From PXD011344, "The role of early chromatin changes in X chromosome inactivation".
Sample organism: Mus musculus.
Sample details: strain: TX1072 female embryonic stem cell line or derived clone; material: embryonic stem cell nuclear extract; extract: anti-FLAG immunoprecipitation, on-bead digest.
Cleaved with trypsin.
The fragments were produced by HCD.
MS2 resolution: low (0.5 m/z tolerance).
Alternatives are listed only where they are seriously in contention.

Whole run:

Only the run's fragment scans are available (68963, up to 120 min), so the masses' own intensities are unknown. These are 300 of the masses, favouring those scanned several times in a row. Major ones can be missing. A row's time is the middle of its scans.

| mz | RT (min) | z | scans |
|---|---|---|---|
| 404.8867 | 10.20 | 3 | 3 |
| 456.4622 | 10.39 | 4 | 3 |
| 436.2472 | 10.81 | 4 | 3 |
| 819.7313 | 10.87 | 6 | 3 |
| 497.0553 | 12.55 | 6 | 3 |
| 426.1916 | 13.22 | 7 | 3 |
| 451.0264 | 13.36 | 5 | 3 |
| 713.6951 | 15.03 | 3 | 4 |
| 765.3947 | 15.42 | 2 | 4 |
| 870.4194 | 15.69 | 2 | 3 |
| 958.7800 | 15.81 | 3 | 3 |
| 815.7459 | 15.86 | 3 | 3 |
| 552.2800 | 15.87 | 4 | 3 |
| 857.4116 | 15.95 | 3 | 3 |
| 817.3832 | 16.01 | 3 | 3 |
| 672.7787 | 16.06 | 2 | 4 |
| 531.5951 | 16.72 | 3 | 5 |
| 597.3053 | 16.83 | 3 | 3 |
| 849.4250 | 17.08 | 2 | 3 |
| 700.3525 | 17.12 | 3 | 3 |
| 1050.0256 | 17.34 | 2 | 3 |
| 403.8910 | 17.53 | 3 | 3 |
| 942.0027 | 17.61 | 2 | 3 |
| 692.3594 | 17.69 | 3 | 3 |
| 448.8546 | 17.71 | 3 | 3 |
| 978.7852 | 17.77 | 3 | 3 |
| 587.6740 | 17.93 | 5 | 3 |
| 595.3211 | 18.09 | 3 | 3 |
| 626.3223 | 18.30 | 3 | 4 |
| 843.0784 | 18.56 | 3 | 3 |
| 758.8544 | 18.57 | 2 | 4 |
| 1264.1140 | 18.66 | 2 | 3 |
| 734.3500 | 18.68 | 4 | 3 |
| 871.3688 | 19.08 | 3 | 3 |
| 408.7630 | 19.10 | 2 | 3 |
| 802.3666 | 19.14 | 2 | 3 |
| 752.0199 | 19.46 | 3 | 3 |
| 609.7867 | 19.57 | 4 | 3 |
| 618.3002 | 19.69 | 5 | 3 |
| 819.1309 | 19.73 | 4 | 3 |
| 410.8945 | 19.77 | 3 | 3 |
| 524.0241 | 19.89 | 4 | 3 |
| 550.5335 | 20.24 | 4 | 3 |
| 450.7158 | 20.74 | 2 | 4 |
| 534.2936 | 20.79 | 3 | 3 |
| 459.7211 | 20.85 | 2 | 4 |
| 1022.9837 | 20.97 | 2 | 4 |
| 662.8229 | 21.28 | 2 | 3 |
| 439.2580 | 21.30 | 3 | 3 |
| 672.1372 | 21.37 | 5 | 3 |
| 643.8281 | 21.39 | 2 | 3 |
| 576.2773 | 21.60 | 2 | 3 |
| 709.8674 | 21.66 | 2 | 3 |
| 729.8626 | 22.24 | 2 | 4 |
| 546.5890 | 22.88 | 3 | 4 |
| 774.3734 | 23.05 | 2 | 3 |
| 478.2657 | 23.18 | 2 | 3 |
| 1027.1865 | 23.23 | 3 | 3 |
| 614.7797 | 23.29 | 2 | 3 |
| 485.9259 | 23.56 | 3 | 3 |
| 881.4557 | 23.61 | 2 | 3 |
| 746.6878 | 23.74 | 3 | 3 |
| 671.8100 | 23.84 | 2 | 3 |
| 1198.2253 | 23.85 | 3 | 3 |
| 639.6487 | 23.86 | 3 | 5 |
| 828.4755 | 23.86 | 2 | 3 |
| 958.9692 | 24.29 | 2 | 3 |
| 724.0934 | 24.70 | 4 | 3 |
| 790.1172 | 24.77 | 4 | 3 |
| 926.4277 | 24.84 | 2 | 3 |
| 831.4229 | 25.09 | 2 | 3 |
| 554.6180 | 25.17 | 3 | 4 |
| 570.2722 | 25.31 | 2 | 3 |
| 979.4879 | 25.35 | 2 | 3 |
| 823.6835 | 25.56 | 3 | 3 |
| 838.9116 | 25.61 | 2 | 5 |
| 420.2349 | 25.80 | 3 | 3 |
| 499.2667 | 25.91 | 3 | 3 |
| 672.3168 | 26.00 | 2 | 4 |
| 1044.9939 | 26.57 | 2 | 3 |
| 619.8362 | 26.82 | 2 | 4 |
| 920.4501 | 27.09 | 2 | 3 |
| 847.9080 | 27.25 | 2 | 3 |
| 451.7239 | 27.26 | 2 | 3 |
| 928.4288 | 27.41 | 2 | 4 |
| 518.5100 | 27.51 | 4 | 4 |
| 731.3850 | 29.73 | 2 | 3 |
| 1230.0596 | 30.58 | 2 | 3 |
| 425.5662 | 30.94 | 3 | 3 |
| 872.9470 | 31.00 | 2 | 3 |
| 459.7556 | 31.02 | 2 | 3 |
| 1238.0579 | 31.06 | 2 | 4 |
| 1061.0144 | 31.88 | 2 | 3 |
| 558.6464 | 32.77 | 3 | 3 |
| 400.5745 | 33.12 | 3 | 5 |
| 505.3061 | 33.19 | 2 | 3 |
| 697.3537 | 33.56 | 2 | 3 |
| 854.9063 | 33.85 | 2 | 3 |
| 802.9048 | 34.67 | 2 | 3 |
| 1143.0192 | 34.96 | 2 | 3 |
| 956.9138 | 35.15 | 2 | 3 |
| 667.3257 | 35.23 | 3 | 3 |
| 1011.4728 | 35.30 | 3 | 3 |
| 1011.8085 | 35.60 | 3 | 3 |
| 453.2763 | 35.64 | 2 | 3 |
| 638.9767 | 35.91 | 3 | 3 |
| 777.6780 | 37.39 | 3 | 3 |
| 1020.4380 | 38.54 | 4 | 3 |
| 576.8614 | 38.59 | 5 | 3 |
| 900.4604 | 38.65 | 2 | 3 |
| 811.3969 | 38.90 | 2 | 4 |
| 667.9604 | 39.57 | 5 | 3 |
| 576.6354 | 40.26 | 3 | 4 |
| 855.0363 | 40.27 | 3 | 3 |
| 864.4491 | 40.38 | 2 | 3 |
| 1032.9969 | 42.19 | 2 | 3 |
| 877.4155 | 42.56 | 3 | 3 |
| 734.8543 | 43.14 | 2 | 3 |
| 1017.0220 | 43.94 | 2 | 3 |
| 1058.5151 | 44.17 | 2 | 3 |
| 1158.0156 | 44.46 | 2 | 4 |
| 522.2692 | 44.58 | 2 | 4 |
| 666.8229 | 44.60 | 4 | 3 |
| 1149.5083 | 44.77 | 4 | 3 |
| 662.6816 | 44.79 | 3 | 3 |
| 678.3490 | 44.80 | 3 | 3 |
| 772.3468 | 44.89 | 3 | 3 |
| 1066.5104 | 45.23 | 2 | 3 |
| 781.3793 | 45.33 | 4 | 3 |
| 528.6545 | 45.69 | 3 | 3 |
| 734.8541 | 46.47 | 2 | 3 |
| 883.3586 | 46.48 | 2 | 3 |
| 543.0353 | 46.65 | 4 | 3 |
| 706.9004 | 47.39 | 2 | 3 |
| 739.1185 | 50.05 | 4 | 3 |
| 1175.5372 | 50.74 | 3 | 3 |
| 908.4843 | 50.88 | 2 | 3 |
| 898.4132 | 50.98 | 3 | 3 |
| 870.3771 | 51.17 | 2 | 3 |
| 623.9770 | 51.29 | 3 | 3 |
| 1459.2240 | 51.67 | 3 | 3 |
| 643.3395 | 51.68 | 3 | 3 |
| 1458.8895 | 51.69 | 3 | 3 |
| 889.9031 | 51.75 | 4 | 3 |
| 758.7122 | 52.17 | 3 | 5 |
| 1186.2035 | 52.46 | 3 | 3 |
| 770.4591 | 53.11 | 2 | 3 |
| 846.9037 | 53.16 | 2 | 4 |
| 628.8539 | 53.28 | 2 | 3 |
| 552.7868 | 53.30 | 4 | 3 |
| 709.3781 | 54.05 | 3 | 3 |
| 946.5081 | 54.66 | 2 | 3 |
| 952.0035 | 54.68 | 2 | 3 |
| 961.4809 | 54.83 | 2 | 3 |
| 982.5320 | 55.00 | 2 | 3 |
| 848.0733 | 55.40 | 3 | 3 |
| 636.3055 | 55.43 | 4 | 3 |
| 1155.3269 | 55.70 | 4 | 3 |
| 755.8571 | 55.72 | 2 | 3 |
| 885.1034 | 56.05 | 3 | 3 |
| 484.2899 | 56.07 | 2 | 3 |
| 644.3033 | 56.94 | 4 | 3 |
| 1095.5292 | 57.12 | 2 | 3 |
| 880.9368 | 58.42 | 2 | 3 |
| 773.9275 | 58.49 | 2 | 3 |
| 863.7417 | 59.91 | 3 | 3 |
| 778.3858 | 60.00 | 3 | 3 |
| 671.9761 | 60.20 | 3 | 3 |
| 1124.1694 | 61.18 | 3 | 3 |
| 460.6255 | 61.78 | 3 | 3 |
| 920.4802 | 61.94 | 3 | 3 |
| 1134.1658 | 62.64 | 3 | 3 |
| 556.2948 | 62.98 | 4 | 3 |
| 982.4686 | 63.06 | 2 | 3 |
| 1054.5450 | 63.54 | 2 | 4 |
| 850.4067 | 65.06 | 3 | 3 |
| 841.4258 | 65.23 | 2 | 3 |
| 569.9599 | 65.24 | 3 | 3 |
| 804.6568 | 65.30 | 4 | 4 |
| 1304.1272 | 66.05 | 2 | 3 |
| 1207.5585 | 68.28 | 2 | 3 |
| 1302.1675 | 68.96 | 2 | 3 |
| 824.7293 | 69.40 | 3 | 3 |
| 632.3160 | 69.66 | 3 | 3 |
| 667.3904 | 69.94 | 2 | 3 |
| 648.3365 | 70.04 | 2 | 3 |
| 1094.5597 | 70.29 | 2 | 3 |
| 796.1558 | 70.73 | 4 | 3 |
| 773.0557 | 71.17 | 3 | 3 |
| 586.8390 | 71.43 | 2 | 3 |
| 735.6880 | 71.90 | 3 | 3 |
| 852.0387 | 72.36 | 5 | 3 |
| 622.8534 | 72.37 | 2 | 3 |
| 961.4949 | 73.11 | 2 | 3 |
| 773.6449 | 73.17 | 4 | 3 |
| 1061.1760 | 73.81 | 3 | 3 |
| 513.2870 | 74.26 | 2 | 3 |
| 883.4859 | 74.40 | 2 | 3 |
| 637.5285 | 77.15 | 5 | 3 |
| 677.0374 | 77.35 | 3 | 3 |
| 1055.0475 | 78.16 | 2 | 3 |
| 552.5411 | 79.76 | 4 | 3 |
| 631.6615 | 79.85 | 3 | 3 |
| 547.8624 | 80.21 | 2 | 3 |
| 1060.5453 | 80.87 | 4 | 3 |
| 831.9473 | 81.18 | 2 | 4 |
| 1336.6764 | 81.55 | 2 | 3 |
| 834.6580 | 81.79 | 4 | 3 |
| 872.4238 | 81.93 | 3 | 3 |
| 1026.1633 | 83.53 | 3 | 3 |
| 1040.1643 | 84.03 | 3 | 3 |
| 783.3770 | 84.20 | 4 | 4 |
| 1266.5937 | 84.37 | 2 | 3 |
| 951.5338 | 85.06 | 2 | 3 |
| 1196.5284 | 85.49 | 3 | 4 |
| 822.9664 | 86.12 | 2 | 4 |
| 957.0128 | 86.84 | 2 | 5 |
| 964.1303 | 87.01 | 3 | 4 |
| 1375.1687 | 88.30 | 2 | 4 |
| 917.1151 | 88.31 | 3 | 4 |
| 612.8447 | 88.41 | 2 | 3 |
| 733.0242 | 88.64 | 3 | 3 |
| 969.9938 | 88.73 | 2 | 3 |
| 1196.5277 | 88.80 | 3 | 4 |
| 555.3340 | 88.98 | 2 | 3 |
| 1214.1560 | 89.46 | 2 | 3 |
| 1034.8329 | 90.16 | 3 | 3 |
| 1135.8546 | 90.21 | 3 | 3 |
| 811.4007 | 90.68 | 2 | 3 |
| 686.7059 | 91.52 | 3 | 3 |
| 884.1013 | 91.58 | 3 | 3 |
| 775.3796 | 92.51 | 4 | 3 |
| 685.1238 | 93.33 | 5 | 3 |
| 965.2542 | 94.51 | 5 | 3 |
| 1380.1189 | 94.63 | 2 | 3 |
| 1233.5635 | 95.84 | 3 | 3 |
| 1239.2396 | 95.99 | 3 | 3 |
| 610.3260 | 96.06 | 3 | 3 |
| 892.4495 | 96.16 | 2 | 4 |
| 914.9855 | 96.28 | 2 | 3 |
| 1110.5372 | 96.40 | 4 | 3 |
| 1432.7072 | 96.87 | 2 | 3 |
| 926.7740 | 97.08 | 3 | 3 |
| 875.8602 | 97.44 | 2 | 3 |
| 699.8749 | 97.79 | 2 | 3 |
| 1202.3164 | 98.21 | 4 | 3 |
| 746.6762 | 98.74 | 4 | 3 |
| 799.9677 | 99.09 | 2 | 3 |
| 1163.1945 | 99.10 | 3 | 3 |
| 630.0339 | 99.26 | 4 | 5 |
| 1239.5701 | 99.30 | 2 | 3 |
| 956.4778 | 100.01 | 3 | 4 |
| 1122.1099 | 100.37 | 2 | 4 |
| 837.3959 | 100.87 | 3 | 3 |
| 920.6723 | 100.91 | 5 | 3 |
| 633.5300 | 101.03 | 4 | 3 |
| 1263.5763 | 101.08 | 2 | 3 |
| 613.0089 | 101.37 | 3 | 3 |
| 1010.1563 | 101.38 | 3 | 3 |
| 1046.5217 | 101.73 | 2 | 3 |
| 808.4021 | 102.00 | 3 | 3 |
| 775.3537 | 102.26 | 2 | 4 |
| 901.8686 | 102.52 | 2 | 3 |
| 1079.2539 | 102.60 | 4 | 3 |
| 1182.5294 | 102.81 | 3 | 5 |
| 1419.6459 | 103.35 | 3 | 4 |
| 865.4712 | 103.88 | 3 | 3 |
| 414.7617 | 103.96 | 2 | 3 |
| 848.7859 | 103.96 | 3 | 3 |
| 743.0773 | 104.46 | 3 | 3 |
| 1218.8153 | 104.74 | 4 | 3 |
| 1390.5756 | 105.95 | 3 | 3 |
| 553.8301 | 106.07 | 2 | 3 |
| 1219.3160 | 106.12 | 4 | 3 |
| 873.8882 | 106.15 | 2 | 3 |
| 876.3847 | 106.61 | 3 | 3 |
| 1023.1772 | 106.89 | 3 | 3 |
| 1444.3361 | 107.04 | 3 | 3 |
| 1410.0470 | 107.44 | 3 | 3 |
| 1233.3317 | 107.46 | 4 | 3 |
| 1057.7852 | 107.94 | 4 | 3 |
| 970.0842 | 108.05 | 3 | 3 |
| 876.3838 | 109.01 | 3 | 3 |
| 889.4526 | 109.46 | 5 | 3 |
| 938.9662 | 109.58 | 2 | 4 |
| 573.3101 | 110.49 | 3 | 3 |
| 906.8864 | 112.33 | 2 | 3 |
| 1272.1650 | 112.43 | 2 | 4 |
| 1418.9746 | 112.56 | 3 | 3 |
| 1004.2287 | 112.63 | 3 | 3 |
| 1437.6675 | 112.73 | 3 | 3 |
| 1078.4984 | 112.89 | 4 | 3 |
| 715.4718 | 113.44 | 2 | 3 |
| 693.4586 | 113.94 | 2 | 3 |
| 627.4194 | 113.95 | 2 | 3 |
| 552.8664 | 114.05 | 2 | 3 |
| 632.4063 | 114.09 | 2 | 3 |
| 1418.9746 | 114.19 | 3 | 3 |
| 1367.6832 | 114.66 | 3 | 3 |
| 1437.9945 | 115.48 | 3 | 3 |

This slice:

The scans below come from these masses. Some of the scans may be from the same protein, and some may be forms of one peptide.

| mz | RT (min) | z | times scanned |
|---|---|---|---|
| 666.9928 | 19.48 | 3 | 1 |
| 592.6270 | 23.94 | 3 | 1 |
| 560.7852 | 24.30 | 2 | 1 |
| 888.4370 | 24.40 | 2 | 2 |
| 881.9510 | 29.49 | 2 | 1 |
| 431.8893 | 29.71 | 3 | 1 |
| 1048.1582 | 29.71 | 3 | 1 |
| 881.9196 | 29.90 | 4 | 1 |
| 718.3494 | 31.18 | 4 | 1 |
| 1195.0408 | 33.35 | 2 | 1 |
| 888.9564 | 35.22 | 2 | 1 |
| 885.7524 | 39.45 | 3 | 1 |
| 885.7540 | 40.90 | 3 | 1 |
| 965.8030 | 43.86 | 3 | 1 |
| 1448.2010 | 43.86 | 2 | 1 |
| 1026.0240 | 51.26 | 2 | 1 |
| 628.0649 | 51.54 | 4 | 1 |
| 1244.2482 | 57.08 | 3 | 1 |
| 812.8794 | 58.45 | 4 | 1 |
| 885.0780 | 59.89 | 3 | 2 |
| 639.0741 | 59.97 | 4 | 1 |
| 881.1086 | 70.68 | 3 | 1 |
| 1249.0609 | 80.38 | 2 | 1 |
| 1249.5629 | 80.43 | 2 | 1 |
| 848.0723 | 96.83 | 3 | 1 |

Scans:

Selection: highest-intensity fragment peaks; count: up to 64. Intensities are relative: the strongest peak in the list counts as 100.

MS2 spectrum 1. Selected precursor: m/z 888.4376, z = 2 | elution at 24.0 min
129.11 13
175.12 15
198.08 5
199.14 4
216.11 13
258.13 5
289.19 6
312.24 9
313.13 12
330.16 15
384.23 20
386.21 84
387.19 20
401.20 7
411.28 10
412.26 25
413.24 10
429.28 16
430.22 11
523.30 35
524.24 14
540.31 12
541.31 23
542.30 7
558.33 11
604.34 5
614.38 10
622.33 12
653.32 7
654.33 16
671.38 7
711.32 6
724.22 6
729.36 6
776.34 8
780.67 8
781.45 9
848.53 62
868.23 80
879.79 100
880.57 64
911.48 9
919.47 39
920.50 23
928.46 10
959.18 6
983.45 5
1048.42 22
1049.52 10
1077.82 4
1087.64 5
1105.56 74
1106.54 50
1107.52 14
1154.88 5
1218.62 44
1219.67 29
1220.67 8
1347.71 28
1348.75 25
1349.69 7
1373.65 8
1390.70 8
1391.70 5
Match: QSNVELGEAPEVHPGGR
Estimated probability: 99%
Source protein: a variant or close relative of Protein Shroom3 (Shroom3, Q9QXN0)
Assigned peaks:
175.12 → y1
198.08 → b2-H2O
216.11 → b2
289.19 → y3
312.24 → b3-H2O
313.13 → b3-NH3
330.16 → b3
386.21 → y4
387.19 → y4 isotope
401.20 → a4
411.28 → b4-H2O
412.26 → b4-NH3
429.28 → b4
523.30 → y5
524.24 → y5 isotope
540.31 → b5-H2O
541.31 → b5-NH3
542.30 → b5-NH3 isotope
558.33 → b5
604.34 → y6-H2O
622.33 → y6
653.32 → b6-H2O
654.33 → b6-NH3
671.38 → b6
711.32 → b7-NH3
848.53 → y8
879.79 → precursor-H2O++
911.48 → b9-NH3
919.47 → y9
920.50 → y9 isotope
928.46 → b9
1048.42 → y10
1049.52 → y10 isotope
1087.64 → y11-H2O
1105.56 → y11
1106.54 → y11 isotope
1218.62 → y12
1219.67 → y12 isotope
1347.71 → y13
1348.75 → y13 isotope
1373.65 → b13-NH3
1390.70 → b13
1391.70 → b13 isotope

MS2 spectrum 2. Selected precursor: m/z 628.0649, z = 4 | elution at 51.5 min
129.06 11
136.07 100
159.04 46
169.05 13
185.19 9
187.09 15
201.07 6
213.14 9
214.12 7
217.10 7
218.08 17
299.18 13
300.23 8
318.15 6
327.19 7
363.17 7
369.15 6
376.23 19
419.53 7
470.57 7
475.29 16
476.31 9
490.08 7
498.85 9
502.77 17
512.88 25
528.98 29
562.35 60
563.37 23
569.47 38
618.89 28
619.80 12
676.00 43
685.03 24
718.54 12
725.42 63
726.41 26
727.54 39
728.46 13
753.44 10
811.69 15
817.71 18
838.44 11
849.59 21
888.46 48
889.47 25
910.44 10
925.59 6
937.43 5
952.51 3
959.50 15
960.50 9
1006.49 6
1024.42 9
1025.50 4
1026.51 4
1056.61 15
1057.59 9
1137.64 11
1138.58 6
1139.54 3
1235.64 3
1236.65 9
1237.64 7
Match: ASDHKEAVSVLVNCPAYYSVSAAK
Estimated probability: 99%
Source protein: Protein Shroom3 (Shroom3, Q9QXN0)
Assigned peaks:
136.07 → imm Y
159.04 → b2
201.07 → y2-NH3
218.08 → y2
363.17 → y7++
376.23 → y4
475.29 → y5
512.88 → b10++
528.98 → y10++
562.35 → y6
563.37 → y6 isotope
569.47 → b11++
618.89 → b12++
676.00 → b13++
718.54 → b14-H2O++
725.42 → y7
726.41 → y7 isotope
727.54 → b14++
811.69 → b16++
838.44 → b8
888.46 → y8
889.47 → y8 isotope
925.59 → b9
959.50 → y9
960.50 → y9 isotope
1006.49 → b10-H2O
1024.42 → b10
1025.50 → b10 isotope
1056.61 → y10
1057.59 → y10 isotope
1137.64 → b11
1138.58 → b11 isotope
1236.65 → b12
1237.64 → b12 isotope

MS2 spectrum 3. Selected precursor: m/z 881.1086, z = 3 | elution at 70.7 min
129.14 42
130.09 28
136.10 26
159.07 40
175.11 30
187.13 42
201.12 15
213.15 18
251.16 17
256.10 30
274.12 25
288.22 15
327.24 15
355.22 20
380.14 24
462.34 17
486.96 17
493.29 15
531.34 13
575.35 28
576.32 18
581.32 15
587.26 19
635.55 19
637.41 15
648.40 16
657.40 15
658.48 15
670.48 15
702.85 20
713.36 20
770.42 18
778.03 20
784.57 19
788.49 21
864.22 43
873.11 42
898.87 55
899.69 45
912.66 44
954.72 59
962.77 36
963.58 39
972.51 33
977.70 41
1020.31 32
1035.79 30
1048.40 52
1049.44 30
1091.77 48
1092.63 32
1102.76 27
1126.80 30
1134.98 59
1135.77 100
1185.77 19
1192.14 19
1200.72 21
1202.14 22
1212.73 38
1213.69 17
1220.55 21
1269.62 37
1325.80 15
Match: ADSVSSGLQAGDEVIHINEVALSSSR
Estimated probability: 90%
Source protein: a variant or close relative of Protein Shroom3 (Shroom3, Q9QXN0)
Assigned peaks:
159.07 → a2
175.11 → y1
187.13 → b2
256.10 → b3-H2O
274.12 → b3
355.22 → b4-H2O
531.34 → y5-H2O
713.36 → y13++
898.87 → y17++
1048.40 → y20++
1091.77 → y21++
1134.98 → y22++
1212.73 → y11
1213.69 → y11 isotope
1325.80 → y12

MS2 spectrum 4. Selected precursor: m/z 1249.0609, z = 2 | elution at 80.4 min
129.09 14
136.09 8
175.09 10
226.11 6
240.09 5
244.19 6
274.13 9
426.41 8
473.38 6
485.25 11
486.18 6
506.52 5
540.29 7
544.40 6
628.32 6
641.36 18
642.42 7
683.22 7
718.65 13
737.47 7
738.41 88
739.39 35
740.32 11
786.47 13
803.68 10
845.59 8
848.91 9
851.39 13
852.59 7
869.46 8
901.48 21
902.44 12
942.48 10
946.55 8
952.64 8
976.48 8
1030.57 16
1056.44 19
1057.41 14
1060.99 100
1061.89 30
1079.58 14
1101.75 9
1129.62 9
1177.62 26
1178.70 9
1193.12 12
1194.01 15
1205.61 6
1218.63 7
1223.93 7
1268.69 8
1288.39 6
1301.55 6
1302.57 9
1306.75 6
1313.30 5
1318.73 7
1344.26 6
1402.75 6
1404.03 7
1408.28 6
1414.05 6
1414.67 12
Match: DSAYSSFSTSSSIFEYPPPGGSAR
Estimated probability: 90%
Source protein: Protein Shroom3 (Shroom3, Q9QXN0)
Assigned peaks:
136.09 → imm Y
175.09 → a2 or y1
274.13 → b3
544.40 → y6
641.36 → y7
642.42 → y7 isotope
738.41 → y8
739.39 → y8 isotope
901.48 → y9
902.44 → y9 isotope
946.55 → b9
1030.57 → y10
1177.62 → y11
1178.70 → y11 isotope
1302.57 → b13-H2O

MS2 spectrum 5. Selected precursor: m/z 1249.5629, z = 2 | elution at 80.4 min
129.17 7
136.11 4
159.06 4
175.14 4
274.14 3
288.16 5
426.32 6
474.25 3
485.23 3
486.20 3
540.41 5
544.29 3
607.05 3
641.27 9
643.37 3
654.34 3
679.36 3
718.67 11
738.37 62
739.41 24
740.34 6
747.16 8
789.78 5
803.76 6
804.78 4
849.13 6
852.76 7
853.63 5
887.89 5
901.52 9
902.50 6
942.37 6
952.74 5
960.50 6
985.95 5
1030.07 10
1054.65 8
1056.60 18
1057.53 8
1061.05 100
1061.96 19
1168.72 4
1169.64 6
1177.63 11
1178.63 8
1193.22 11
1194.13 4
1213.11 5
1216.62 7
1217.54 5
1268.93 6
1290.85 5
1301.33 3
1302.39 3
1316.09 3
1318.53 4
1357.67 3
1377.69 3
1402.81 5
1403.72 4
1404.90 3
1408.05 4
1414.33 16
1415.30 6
Match: DSAYSSFSTSSSIFEYPPPGGSAR picked at isotope +1
Estimated probability: 90%
Source protein: Protein Shroom3 (Shroom3, Q9QXN0)
Assigned peaks:
136.11 → imm Y
274.14 → b3
544.29 → y6
641.27 → y7
738.37 → y8
739.41 → y8 isotope
901.52 → y9
902.50 → y9 isotope
1177.63 → y11
1178.63 → y11 isotope
1377.69 → y13

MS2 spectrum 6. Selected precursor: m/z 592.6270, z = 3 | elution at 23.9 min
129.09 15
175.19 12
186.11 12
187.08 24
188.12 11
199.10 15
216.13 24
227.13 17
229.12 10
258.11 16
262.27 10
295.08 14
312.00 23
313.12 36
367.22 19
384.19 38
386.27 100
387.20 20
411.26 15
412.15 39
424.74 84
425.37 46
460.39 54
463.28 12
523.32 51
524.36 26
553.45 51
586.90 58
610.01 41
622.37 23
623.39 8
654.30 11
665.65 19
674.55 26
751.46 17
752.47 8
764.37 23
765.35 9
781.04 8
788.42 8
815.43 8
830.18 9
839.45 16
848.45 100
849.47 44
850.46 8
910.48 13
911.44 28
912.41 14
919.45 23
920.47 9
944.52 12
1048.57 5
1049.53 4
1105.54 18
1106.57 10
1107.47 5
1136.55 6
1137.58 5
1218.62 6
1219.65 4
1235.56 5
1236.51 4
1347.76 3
The same neutral mass as scan 1, at another charge and at about the same time. Shared peaks include that scan's y5, y6, y8, y9, y10, y11, y12 and y13.
Match: QSNVELGEAPEVHPGGR
Estimated probability: 99%
Source protein: a variant or close relative of Protein Shroom3 (Shroom3, Q9QXN0)
Assigned peaks:
175.19 → y1
199.10 → b2-NH3
216.13 → b2
262.27 → y5++
313.12 → b3-NH3
386.27 → y4
387.20 → y4 isotope
411.26 → b4-H2O
424.74 → y8++
460.39 → y9++
523.32 → y5
553.45 → y11++
586.90 → precursor-H2O+++
610.01 → y12++
622.37 → y6
623.39 → y6 isotope
654.30 → b6-NH3
674.55 → y13++
751.46 → y7
752.47 → y7 isotope
781.04 → y15++
815.43 → y16-H2O++
839.45 → b8-H2O
848.45 → y8
849.47 → y8 isotope
910.48 → b9-H2O
911.44 → b9-NH3
912.41 → b9-NH3 isotope
919.45 → y9
920.47 → y9 isotope
1048.57 → y10
1049.53 → y10 isotope
1105.54 → y11
1106.57 → y11 isotope
1136.55 → b11-H2O
1218.62 → y12
1219.65 → y12 isotope
1235.56 → b12-H2O
1236.51 → b12-H2O isotope
1347.76 → y13

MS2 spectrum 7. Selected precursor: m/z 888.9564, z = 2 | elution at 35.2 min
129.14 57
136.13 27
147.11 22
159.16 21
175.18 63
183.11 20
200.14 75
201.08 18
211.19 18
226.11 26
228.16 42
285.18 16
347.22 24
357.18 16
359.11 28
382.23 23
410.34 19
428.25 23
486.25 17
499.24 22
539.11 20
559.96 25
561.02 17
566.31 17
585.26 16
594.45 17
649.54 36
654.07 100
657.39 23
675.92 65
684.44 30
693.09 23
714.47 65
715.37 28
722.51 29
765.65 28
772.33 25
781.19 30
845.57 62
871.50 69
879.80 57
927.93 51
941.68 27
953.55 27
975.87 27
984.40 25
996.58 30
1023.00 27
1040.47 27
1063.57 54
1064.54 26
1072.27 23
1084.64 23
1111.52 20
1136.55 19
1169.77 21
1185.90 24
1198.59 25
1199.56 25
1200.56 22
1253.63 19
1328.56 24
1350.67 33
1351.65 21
Match: AGAPLPPTRSDSYAAFR
Estimated probability: 99%
Source protein: Protein Shroom3 (Shroom3, Q9QXN0)
Assigned peaks:
129.14 → b2
136.13 → imm Y
175.18 → y1
200.14 → b3
382.23 → a5
410.34 → b5
657.39 → b13++
693.09 → b14++
714.47 → y6
715.37 → y6 isotope
879.80 → precursor-H2O++
1063.57 → b11
1064.54 → b11 isotope
1253.63 → y11-NH3
1350.67 → y12-NH3
1351.65 → y12-NH3 isotope

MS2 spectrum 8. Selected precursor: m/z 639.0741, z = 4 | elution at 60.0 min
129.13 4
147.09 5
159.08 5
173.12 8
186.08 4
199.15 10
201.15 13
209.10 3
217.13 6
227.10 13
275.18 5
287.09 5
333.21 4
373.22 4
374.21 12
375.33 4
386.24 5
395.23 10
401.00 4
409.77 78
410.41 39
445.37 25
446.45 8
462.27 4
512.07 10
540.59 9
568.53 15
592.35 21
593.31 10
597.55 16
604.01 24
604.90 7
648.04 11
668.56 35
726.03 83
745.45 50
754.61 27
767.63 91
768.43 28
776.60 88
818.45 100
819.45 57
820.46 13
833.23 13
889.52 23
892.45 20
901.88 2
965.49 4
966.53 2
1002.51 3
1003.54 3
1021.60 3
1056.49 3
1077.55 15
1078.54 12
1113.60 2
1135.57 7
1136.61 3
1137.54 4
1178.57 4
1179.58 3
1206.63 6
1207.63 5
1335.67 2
Match: WAHAVREDGLAEDTLAPEFANLK
Estimated probability: 99%
Source protein: Protein Shroom3 (Shroom3, Q9QXN0)
Assigned peaks:
129.13 → y1-H2O
147.09 → y1
374.21 → y3
395.23 → b3
409.77 → y7++
445.37 → y4 or y8++
512.07 → b9++ or b14-H2O+++
568.53 → b10++
592.35 → y5
593.31 → y5 isotope
604.01 → b11++
668.56 → b12++
726.03 → b13++
767.63 → b14-H2O++
776.60 → b14++
818.45 → y7
819.45 → y7 isotope
833.23 → b15++
889.52 → y8
965.49 → b8
966.53 → b8 isotope
1002.51 → y9
1135.57 → b10
1136.61 → b10 isotope
1206.63 → b11
1207.63 → b11 isotope
1335.67 → b12

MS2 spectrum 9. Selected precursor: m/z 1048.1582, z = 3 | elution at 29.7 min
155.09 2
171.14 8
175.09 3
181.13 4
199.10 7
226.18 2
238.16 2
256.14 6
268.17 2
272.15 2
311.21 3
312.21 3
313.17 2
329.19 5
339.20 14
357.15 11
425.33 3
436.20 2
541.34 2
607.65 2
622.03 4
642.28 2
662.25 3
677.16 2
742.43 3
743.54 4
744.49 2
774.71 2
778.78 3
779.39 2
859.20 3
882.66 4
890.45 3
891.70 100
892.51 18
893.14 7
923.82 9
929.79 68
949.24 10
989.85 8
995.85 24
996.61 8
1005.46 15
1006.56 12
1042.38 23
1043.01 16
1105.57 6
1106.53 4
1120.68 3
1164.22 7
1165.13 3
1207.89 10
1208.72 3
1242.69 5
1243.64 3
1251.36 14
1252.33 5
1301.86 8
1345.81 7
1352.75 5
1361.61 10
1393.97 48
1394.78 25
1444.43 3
Match: TGPTPSTSSSDLDDPKAGSVHFSESTEHLR
Estimated probability: 98%
Source protein: Protein Shroom3 (Shroom3, Q9QXN0)
Assigned peaks:
175.09 → y1
238.16 → b3-H2O
256.14 → b3
329.19 → a4
339.20 → b4-H2O
357.15 → b4
425.33 → y3
541.34 → b6
622.03 → y10++
642.28 → b7
742.43 → y6
743.54 → y13++
891.70 → y16++
923.82 → y26-H2O+++ or y26-NH3+++
929.79 → y26+++
949.24 → y17++
995.85 → y28+++
1042.38 → precursor-H2O+++
1105.57 → y9
1106.53 → y9 isotope
1120.68 → y20++
1164.22 → y21++
1207.89 → y22++
1242.69 → y10
1243.64 → y10 isotope
1251.36 → y23++
1301.86 → y24++
1361.61 → b14
1393.97 → y26++
1444.43 → y27++

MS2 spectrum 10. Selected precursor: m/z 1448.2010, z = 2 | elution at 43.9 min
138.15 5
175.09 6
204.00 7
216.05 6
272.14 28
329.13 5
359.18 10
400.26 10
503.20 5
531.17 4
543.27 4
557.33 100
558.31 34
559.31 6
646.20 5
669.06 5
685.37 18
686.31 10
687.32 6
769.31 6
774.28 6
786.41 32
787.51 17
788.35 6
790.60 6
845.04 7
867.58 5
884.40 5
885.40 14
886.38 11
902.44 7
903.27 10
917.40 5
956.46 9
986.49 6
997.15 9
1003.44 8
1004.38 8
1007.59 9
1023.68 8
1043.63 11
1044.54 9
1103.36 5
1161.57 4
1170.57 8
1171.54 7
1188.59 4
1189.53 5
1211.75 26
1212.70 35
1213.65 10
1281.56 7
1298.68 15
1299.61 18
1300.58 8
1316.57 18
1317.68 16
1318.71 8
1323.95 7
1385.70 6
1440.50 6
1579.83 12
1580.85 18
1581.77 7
Match: SQLAMDQQTGQQPPSSPASAVTQPTSPR
Estimated probability: 99%
Source protein: Protein Shroom3 (Shroom3, Q9QXN0)
Assigned peaks:
175.09 → y1
216.05 → b2
272.14 → y2
329.13 → b3
359.18 → y3
400.26 → b4
503.20 → a5
531.17 → b5
557.33 → y5
558.31 → y5 isotope
646.20 → b6
685.37 → y6
686.31 → y6 isotope
769.31 → y7-NH3
774.28 → b7
786.41 → y7
787.51 → y7 isotope
790.60 → y16++
867.58 → y8-H2O
884.40 → b8-H2O
885.40 → b8-NH3 or y8
902.44 → b8
956.46 → y9
986.49 → b9-NH3
1003.44 → b9
1043.63 → y10
1044.54 → y10 isotope
1170.57 → b11-H2O
1188.59 → b11
1211.75 → y12
1281.56 → y13-NH3
1298.68 → y13
1299.61 → b12-NH3
1300.58 → b12-NH3 isotope
1316.57 → b12
1317.68 → b12 isotope
1579.83 → y16
1580.85 → b15-NH3
1581.77 → b15-NH3 isotope

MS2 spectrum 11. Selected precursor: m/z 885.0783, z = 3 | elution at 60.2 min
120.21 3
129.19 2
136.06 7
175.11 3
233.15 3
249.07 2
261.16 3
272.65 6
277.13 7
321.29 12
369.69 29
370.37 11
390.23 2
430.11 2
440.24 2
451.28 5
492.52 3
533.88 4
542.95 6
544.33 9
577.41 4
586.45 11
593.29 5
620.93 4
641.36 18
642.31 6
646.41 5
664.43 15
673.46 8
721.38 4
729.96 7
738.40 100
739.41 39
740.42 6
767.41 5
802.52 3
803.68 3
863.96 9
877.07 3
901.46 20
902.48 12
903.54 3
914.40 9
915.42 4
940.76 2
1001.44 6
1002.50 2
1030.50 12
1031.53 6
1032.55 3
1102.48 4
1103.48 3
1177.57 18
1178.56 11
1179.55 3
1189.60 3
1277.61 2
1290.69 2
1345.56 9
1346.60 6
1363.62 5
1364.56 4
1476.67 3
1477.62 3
Against scan 4, the neutral mass is about 156.11 Da heavier. Shared peaks include that scan's y6, y7, y8, y9, y10 and y11. Shifted by that mass: scan 4's b9 to 1102.48 (b10 here).
Match: RDSAYSSFSTSSSIFEYPPPGGSAR
Estimated probability: 99%
Source protein: Protein Shroom3 (Shroom3, Q9QXN0)
Assigned peaks:
120.21 → imm F
129.19 → a1
136.06 → imm Y
175.11 → y1
272.65 → y6++
321.29 → y7++
369.69 → y8++
390.23 → y4
451.28 → y9++
544.33 → y6
586.45 → b11-H2O++
593.29 → b5
641.36 → y7
642.31 → y7 isotope
721.38 → y8-NH3
729.96 → b14-H2O++
738.40 → y8
739.41 → y8 isotope
877.07 → b16++
901.46 → y9
902.48 → y9 isotope
914.40 → b8
915.42 → b8 isotope
1001.44 → b9
1002.50 → b9 isotope
1030.50 → y10
1031.53 → y10 isotope
1102.48 → b10
1177.57 → y11
1178.56 → y11 isotope
1189.60 → b11
1290.69 → y12
1345.56 → b13-H2O
1363.62 → b13
1364.56 → b13 isotope
1476.67 → b14
1477.62 → b14 isotope

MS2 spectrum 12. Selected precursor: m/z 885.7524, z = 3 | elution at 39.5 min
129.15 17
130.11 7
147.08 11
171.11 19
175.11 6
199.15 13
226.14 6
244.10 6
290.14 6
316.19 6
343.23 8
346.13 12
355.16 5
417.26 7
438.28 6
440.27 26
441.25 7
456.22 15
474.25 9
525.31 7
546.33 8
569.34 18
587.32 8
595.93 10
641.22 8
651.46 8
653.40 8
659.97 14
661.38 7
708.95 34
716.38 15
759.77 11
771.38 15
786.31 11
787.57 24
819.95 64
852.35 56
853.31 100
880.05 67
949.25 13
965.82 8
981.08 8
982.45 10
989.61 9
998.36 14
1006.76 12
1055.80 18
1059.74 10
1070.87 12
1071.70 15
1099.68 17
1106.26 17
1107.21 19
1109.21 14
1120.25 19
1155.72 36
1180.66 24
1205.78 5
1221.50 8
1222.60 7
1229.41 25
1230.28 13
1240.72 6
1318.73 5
Match: TPFAEDQLHTVPERS(ph)PENSPPVK
Estimated probability: 55%
Also possible: TPFAEDQLHTVPERSPENS(ph)PPVK 35%
Too few site-determining ions to place the modification firmly.
Source protein: Protein Shroom3 (Shroom3, Q9QXN0)
Assigned peaks, assuming the first:
129.15 → y1-H2O
147.08 → y1
171.11 → a2
199.15 → b2
343.23 → y3
346.13 → b3
417.26 → b4
440.27 → y4
441.25 → y4 isotope
546.33 → b5
595.93 → y10++
641.22 → y6
651.46 → y11-H2O++
661.38 → b6
708.95 → y12++
819.95 → y21+++
852.35 → y22+++
853.31 → precursor-H3PO4+++
880.05 → precursor-H2O+++
949.25 → y17-H3PO4++
998.36 → y17++
1006.76 → y18-H3PO4++
1055.80 → y18++
1059.74 → b19-H3PO4++
1099.68 → b19-H2O++
1120.25 → y19++
1155.72 → y20++
1205.78 → b21++
1221.50 → b11-H2O or y11-H3PO4
1229.41 → y21++

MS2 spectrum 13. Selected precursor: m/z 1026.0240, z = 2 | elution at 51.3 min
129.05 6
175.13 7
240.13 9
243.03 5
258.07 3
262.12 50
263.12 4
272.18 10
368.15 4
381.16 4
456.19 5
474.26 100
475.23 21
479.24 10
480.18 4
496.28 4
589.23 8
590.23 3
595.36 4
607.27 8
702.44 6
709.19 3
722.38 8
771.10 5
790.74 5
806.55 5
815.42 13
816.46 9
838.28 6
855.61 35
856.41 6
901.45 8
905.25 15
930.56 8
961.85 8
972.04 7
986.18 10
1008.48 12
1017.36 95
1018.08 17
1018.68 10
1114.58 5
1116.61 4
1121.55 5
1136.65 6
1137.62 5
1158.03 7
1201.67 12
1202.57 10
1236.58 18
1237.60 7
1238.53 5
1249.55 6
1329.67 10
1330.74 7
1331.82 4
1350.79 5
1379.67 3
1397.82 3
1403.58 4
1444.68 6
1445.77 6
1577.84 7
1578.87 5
Match: EIVHQDKSLADILDPDSR
Estimated probability: 99%
Source protein: Protein Shroom3 (Shroom3, Q9QXN0)
Assigned peaks:
175.13 → y1
243.03 → b2
262.12 → y2
456.19 → y4-H2O
474.26 → y4
475.23 → y4 isotope
479.24 → b4
480.18 → b4 isotope
589.23 → y5
607.27 → b5
702.44 → y6
722.38 → b6
815.42 → y7
816.46 → y7 isotope
855.61 → y15++
905.25 → y16++
930.56 → y8
961.85 → y17++
1017.36 → precursor-H2O++
1114.58 → y10
1121.55 → b10
1201.67 → y11
1202.57 → y11 isotope
1236.58 → b11
1237.60 → b11 isotope
1329.67 → y12
1330.74 → y12 isotope
1577.84 → b14
1578.87 → b14 isotope

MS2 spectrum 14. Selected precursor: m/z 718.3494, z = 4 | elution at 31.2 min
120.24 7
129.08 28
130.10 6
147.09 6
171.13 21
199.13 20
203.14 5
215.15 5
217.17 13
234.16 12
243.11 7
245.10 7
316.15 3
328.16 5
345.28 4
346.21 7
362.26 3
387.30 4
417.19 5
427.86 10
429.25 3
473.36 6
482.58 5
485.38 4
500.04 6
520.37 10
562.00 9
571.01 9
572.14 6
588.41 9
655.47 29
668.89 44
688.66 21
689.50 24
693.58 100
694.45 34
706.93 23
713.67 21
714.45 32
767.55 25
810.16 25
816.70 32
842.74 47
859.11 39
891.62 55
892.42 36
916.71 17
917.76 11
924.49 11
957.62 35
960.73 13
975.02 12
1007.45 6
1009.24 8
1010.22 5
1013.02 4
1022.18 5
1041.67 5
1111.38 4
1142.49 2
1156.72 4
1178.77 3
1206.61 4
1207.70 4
Match: TPFAEDQLHTVPERSPENS(ph)PPVKSK
Estimated probability: 45%
Also possible: TPFAEDQLHTVPERS(ph)PENSPPVKSK 40%
Too few site-determining ions to place the modification firmly.
Source protein: Protein Shroom3 (Shroom3, Q9QXN0)
Assigned peaks, assuming the first:
120.24 → imm F
129.08 → y1-H2O
147.09 → y1
171.13 → a2
199.13 → b2
217.17 → y2-NH3
234.16 → y2
345.28 → y3-NH3
346.21 → b3
362.26 → y3
417.19 → b4
520.37 → b9++
571.01 → b10++
655.47 → y6
668.89 → b12++
693.58 → precursor-H3PO4++++
706.93 → b19-H3PO4+++
767.55 → y14-H3PO4++
816.70 → y14++
842.74 → y22+++
859.11 → y23-H3PO4+++
891.62 → y23+++
916.71 → y16++
1041.67 → y18++
1156.72 → b21-H3PO4++
1178.77 → y21-H3PO4++

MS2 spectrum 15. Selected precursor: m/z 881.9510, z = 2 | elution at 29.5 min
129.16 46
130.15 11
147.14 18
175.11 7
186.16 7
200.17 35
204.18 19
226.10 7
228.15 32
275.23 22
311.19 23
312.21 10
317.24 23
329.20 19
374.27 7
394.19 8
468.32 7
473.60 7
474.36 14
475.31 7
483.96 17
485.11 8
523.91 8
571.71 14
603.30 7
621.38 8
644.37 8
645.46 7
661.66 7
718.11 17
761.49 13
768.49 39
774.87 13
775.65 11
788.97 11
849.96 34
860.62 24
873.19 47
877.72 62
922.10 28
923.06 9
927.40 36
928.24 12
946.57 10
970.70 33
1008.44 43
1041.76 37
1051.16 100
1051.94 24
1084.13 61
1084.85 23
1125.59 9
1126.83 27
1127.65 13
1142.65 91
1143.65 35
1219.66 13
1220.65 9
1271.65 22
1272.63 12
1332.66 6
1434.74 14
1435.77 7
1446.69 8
Match: NLTYEPVERTQDLGK
Estimated probability: 99%
Source protein: Protein Shroom3 (Shroom3, Q9QXN0)
Assigned peaks:
129.16 → y1-H2O
147.14 → y1
186.16 → y2-H2O
200.17 → a2
204.18 → y2
228.15 → b2
311.19 → b3-H2O
317.24 → y3
329.20 → b3
603.30 → b5-H2O
621.38 → b5
644.37 → y6-NH3
718.11 → y12++
768.49 → y13++
873.19 → precursor-H2O++
946.57 → y8
1125.59 → y10-NH3
1142.65 → y10
1143.65 → y10 isotope
1271.65 → y11
1272.63 → y11 isotope
1434.74 → y12
1435.77 → y12 isotope
1446.69 → b12

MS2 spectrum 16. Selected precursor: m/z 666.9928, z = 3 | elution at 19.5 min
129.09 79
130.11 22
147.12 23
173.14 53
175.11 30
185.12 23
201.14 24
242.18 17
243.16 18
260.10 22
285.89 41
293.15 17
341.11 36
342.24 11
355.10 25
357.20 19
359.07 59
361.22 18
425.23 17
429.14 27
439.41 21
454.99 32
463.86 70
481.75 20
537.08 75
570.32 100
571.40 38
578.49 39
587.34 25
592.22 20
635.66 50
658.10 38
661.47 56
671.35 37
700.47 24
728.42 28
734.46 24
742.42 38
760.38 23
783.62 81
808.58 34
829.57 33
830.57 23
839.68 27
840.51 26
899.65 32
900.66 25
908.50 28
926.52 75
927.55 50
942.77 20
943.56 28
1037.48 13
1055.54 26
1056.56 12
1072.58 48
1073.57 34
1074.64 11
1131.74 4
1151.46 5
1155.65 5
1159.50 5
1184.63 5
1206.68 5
Match: MKTPENLEEPSATPNPSR picked at isotope +1
Estimated probability: 99%
Source protein: Protein Shroom3 (Shroom3, Q9QXN0)
Assigned peaks:
175.11 → y1
242.18 → b2-H2O
243.16 → b2-NH3
260.10 → b2
285.89 → y5++
359.07 → y3
361.22 → b3
463.86 → y9++
537.08 → b9++
570.32 → y5
571.40 → y5 isotope
587.34 → b5
671.35 → y6
742.42 → y7
829.57 → y8
830.57 → y8 isotope
908.50 → y9-H2O
926.52 → y9
927.55 → y9 isotope
943.56 → b8
1037.48 → y10-H2O
1055.54 → y10
1056.56 → y10 isotope
1072.58 → b9
1073.57 → b9 isotope
1151.46 → b10-H2O
1184.63 → y11

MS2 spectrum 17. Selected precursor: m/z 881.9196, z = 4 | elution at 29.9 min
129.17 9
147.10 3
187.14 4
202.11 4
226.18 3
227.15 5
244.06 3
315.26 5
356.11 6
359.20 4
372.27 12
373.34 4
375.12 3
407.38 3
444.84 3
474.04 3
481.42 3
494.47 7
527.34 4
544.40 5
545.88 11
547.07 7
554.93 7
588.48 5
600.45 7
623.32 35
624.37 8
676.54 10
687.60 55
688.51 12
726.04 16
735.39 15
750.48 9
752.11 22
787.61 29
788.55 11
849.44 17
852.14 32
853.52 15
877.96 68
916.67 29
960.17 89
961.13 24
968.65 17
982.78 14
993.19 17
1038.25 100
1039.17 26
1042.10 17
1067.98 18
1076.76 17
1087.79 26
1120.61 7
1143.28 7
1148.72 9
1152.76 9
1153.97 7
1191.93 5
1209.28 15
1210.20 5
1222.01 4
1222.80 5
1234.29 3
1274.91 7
Match: RSYSEPEKMNEVGVSEEAEPTPCGPPRPAQPR
Estimated probability: 99%
Source protein: Protein Shroom3 (Shroom3, Q9QXN0)
Assigned peaks:
129.17 → a1
226.18 → b2-H2O
227.15 → b2-NH3
244.06 → b2
407.38 → b3
554.93 → b9++
588.48 → y11++
623.32 → b5
624.37 → b5 isotope
676.54 → b11++
687.60 → y13++
726.04 → b12++
750.48 → b20+++
752.11 → y14++
787.61 → y15++
849.44 → b7
852.14 → y16++
916.67 → y17++
960.17 → y18++
1038.25 → y20++
1076.76 → b19++
1087.79 → y21++
1209.28 → y23++
1274.91 → y24++

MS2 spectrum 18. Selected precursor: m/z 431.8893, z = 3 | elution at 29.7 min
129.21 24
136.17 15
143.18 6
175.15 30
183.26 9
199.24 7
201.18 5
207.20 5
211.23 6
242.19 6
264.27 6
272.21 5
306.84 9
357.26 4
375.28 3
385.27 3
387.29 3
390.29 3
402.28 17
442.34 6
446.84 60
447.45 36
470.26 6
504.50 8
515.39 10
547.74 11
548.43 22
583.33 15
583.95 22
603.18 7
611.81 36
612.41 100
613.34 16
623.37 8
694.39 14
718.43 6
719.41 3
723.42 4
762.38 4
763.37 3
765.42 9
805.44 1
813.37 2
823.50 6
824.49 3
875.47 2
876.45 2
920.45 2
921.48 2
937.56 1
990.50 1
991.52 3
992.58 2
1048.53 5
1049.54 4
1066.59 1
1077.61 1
Match: AGASDIRGYLDR
Estimated probability: 99%
Source protein: Protein Shroom3 (Shroom3, Q9QXN0)
Assigned peaks:
129.21 → b2
136.17 → imm Y
175.15 → y1
272.21 → y2-H2O
390.29 → y6++
402.28 → b5
504.50 → y8++
515.39 → b6
547.74 → y9++
583.33 → y10++
611.81 → y11++
623.37 → y5

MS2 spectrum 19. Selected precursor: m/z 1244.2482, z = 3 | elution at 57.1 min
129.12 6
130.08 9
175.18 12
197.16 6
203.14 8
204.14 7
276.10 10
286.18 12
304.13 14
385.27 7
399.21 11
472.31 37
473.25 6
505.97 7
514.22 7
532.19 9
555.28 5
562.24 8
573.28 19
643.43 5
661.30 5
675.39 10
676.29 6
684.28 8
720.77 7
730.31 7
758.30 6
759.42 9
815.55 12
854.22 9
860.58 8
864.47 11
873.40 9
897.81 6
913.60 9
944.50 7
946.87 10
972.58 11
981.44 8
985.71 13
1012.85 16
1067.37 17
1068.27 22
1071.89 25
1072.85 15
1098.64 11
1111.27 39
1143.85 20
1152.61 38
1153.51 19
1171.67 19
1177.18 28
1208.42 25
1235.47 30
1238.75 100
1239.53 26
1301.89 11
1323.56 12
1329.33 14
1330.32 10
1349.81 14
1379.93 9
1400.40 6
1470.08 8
Match: MATLDENGNQNEASRPGFAFCQPLEHNSVTPVEK
Estimated probability: 90%
Source protein: Protein Shroom3 (Shroom3, Q9QXN0)
Assigned peaks:
129.12 → y1-H2O
130.08 → y1-NH3
175.18 → a2
203.14 → b2
276.10 → y2
286.18 → b3-H2O
304.13 → b3
399.21 → b4-H2O
472.31 → y4
473.25 → y4 isotope
505.97 → y9++
514.22 → b5-H2O
532.19 → b5
555.28 → y5-H2O
573.28 → y5
661.30 → b6
675.39 → y12++
758.30 → b7-NH3
759.42 → y7
864.47 → y15++
873.40 → y8
1152.61 → b32+++
1177.18 → y32+++
1329.33 → y24++
1349.81 → y12

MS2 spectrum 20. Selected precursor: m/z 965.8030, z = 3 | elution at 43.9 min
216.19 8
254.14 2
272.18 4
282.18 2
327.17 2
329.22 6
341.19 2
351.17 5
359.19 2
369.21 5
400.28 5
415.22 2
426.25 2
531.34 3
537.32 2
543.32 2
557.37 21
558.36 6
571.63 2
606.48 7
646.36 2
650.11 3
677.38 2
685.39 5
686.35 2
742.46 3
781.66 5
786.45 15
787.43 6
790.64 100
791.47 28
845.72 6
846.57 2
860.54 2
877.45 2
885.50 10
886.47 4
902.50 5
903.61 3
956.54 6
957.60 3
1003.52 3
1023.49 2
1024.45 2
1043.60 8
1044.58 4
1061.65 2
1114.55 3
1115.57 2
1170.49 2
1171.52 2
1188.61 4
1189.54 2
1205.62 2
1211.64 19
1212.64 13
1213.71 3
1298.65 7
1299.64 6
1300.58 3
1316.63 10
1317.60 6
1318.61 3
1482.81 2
The same neutral mass as scan 10, in a different charge state and at about the same time. The peaks in common include scan 10's y3, y5, y6, y7, y9, y10, y12 and y16++.
Match: SQLAMDQQTGQQPPSSPASAVTQPTSPR
Estimated probability: 99%
Source protein: Protein Shroom3 (Shroom3, Q9QXN0)
Assigned peaks:
216.19 → b2
272.18 → y2
329.22 → b3
341.19 → y3-H2O
359.19 → y3
400.28 → b4
531.34 → b5
557.37 → y5
558.36 → y5 isotope
606.48 → y12++
646.36 → b6
685.39 → y6
686.35 → y6 isotope
786.45 → y7
787.43 → y7 isotope
790.64 → y16++
885.50 → y8
886.47 → y8 isotope
902.50 → b8
903.61 → b8 isotope
956.54 → y9
957.60 → y9 isotope
1003.52 → b9
1043.60 → y10
1044.58 → y10 isotope
1114.55 → y11
1115.57 → y11 isotope
1188.61 → b11
1189.54 → b11 isotope
1211.64 → y12
1212.64 → y12 isotope
1316.63 → b12
1317.60 → b12 isotope
1482.81 → y15

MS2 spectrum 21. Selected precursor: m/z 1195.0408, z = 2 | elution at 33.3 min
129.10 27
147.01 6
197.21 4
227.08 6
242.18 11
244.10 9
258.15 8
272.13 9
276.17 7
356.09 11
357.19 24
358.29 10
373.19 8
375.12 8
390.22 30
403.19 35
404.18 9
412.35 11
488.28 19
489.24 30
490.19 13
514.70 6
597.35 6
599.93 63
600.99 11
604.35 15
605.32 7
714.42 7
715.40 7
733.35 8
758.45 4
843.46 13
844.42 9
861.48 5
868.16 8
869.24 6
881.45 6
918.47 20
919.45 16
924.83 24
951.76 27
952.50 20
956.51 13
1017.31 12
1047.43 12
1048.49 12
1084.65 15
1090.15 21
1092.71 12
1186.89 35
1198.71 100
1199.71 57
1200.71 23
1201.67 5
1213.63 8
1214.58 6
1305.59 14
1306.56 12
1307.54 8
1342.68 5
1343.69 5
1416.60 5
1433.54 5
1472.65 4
Match: IKDMPEELQEEEGQEDVNEK
Estimated probability: 99%
Source protein: Protein Shroom3 (Shroom3, Q9QXN0)
Assigned peaks:
129.10 → y1-H2O
147.01 → y1
242.18 → b2
258.15 → y2-H2O
276.17 → y2
357.19 → b3
373.19 → y3-NH3
390.22 → y3
488.28 → b4
489.24 → y4
490.19 → y4 isotope
604.35 → y5
605.32 → y5 isotope
714.42 → b6
733.35 → y6
843.46 → b7
861.48 → y7
918.47 → y8
951.76 → y16++
956.51 → b8
1017.31 → y17++
1047.43 → y9
1084.65 → b9
1186.89 → precursor-NH3++
1213.63 → b10
1214.58 → b10 isotope
1305.59 → y11
1306.56 → y11 isotope
1342.68 → b11
1343.69 → b11 isotope
1416.60 → y12-NH3
1433.54 → y12

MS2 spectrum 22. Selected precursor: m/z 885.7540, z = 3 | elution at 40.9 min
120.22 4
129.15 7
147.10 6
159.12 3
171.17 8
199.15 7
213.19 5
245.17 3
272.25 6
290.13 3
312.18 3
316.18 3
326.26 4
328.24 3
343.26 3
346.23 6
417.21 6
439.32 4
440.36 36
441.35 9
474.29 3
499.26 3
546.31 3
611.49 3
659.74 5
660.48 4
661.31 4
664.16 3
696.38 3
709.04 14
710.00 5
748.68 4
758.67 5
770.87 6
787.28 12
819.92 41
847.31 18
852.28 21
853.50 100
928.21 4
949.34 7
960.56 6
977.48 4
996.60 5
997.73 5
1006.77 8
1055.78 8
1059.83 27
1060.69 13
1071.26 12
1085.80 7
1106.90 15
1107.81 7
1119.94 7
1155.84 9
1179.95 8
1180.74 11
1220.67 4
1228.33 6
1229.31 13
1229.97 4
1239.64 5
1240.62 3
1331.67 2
Match: TPFAEDQLHTVPERSPENS(ph)PPVK
Estimated probability: 85%
Also possible: TPFAEDQLHTVPERS(ph)PENSPPVK 10%
Too few site-determining ions to place the modification firmly.
Source protein: Protein Shroom3 (Shroom3, Q9QXN0)
Assigned peaks, assuming the first:
120.22 → imm F
129.15 → y1-H2O
147.10 → y1
171.17 → a2
199.15 → b2
312.18 → y6-H3PO4++
326.26 → y3-NH3
328.24 → b3-H2O
343.26 → y3
346.23 → b3
417.21 → b4
440.36 → y4
441.35 → y4 isotope
474.29 → y8++
546.31 → b5
709.04 → y12++
787.28 → y21-H3PO4+++
819.92 → y21+++
852.28 → y22+++
853.50 → precursor-H3PO4+++
1006.77 → y18-H3PO4++
1055.78 → y18++
1059.83 → b19-H3PO4++
1071.26 → y19-H3PO4++
1106.90 → y20-H3PO4++
1119.94 → y19++
1155.84 → y20++
1229.31 → y21++
1239.64 → b11
1240.62 → b11 isotope

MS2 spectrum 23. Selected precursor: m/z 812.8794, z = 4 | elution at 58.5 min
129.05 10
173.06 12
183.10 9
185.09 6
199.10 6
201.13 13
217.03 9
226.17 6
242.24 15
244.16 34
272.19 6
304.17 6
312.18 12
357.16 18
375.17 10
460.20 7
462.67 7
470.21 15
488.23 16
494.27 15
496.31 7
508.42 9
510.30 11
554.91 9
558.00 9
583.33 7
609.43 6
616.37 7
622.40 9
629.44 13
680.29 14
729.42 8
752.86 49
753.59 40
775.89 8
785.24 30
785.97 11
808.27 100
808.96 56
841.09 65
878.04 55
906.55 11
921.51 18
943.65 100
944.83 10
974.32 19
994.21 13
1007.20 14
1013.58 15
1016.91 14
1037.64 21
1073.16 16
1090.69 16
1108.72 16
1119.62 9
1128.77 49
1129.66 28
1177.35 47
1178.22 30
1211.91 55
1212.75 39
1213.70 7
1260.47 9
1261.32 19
Match: unidentified

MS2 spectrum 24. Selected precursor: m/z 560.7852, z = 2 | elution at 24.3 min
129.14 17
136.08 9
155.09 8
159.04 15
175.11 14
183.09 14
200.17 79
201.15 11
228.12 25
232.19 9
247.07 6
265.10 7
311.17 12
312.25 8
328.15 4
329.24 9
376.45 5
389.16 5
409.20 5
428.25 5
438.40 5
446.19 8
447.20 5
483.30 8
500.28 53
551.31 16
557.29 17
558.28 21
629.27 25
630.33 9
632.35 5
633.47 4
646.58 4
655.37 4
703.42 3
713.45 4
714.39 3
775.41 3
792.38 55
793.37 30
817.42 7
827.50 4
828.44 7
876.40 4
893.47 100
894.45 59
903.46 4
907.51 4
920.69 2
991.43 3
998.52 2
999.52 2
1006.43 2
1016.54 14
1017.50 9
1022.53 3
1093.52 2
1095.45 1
Against scan 15, the neutral mass is about 642.33 Da lighter. The peaks in common include that scan's b2 and b3. Shifted by that mass: that scan's y10 to 500.28 (y4 here), y11 to 629.27 (y5 here), y12 to 792.38 (y6 here).
Match: NLTYEPVER
Estimated probability: 99%
Source protein: Protein Shroom3 (Shroom3, Q9QXN0)
Assigned peaks:
136.08 → imm Y
175.11 → y1
200.17 → a2
228.12 → b2
311.17 → b3-H2O
329.24 → b3
483.30 → y4-NH3
500.28 → y4
629.27 → y5
630.33 → y5 isotope
775.41 → y6-NH3
792.38 → y6
793.37 → y6 isotope
817.42 → b7
876.40 → y7-NH3
893.47 → y7
894.45 → y7 isotope
1006.43 → y8

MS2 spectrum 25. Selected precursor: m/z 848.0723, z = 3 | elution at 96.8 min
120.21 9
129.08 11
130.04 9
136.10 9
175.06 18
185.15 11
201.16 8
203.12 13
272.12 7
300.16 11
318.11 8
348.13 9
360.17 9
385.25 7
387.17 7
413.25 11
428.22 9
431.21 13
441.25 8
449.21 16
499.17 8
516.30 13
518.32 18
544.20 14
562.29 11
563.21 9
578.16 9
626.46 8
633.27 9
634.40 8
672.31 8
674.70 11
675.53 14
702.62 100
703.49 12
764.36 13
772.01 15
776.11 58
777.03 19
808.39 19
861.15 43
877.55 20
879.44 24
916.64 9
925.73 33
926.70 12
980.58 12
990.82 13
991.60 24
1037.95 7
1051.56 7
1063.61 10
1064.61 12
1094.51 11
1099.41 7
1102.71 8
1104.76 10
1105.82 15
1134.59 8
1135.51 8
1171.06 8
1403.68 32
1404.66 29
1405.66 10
Match: TTMDLMEGLFPGDASVLMDSGAKR
Estimated probability: 99%
Source protein: Protein Shroom3 (Shroom3, Q9QXN0)
Assigned peaks:
120.21 → imm F
175.06 → y1
185.15 → b2-H2O
203.12 → b2
413.25 → y4-H2O
431.21 → y4 or b4-H2O
449.21 → b4
518.32 → y5
544.20 → b5-H2O
562.29 → b5
633.27 → y6
702.62 → y14++
764.36 → y7
776.11 → y15++
861.15 → y17++
877.55 → y8
879.44 → b8
916.64 → y18-H2O++
925.73 → y18++
1063.61 → y10
1134.59 → y11
1403.68 → y14
1404.66 → y14 isotope

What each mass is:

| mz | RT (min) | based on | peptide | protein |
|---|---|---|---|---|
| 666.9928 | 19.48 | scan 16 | MKTPENLEEPSATPNPSR picked at isotope +1 | Shroom3 |
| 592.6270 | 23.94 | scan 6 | QSNVELGEAPEVHPGGR | a variant or close relative of Shroom3 |
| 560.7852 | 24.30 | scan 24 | NLTYEPVER | Shroom3 |
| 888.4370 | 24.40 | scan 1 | QSNVELGEAPEVHPGGR | a variant or close relative of Shroom3 |
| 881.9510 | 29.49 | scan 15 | NLTYEPVERTQDLGK | Shroom3 |
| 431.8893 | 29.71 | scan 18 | AGASDIRGYLDR | Shroom3 |
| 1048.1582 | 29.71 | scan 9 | TGPTPSTSSSDLDDPKAGSVHFSESTEHLR | Shroom3 |
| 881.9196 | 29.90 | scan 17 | RSYSEPEKMNEVGVSEEAEPTPCGPPRPAQPR | Shroom3 |
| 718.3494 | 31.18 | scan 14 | TPFAEDQLHTVPERSPENS(ph)PPVKSK (site uncertain) | Shroom3 |
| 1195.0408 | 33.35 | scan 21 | IKDMPEELQEEEGQEDVNEK | Shroom3 |
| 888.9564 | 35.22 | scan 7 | AGAPLPPTRSDSYAAFR | Shroom3 |
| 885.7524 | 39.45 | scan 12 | TPFAEDQLHTVPERS(ph)PENSPPVK (site uncertain) | Shroom3 |
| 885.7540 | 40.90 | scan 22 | TPFAEDQLHTVPERSPENS(ph)PPVK (site uncertain) | Shroom3 |
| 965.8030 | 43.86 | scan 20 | SQLAMDQQTGQQPPSSPASAVTQPTSPR | Shroom3 |
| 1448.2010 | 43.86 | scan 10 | SQLAMDQQTGQQPPSSPASAVTQPTSPR | Shroom3 |
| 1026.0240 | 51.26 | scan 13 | EIVHQDKSLADILDPDSR | Shroom3 |
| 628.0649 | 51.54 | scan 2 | ASDHKEAVSVLVNCPAYYSVSAAK | Shroom3 |
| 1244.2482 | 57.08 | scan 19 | MATLDENGNQNEASRPGFAFCQPLEHNSVTPVEK | Shroom3 |
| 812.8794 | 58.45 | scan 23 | no label | - |
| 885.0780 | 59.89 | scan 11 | RDSAYSSFSTSSSIFEYPPPGGSAR | Shroom3 |
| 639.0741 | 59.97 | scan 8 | WAHAVREDGLAEDTLAPEFANLK | Shroom3 |
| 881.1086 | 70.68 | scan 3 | ADSVSSGLQAGDEVIHINEVALSSSR | a variant or close relative of Shroom3 |
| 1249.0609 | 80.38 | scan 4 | DSAYSSFSTSSSIFEYPPPGGSAR | Shroom3 |
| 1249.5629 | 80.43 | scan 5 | DSAYSSFSTSSSIFEYPPPGGSAR picked at isotope +1 | Shroom3 |
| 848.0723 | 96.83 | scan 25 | TTMDLMEGLFPGDASVLMDSGAKR | Shroom3 |

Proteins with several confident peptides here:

- Scans 1, 2, 3, 4, 5, 6, 7, 8, 9, 10, 11, 12, 13, 14, 15, 16, 17, 18, 19, 20, 21, 22, 24 and 25: 20 peptides of Protein Shroom3 (Shroom3, Q9QXN0) or of its close relatives.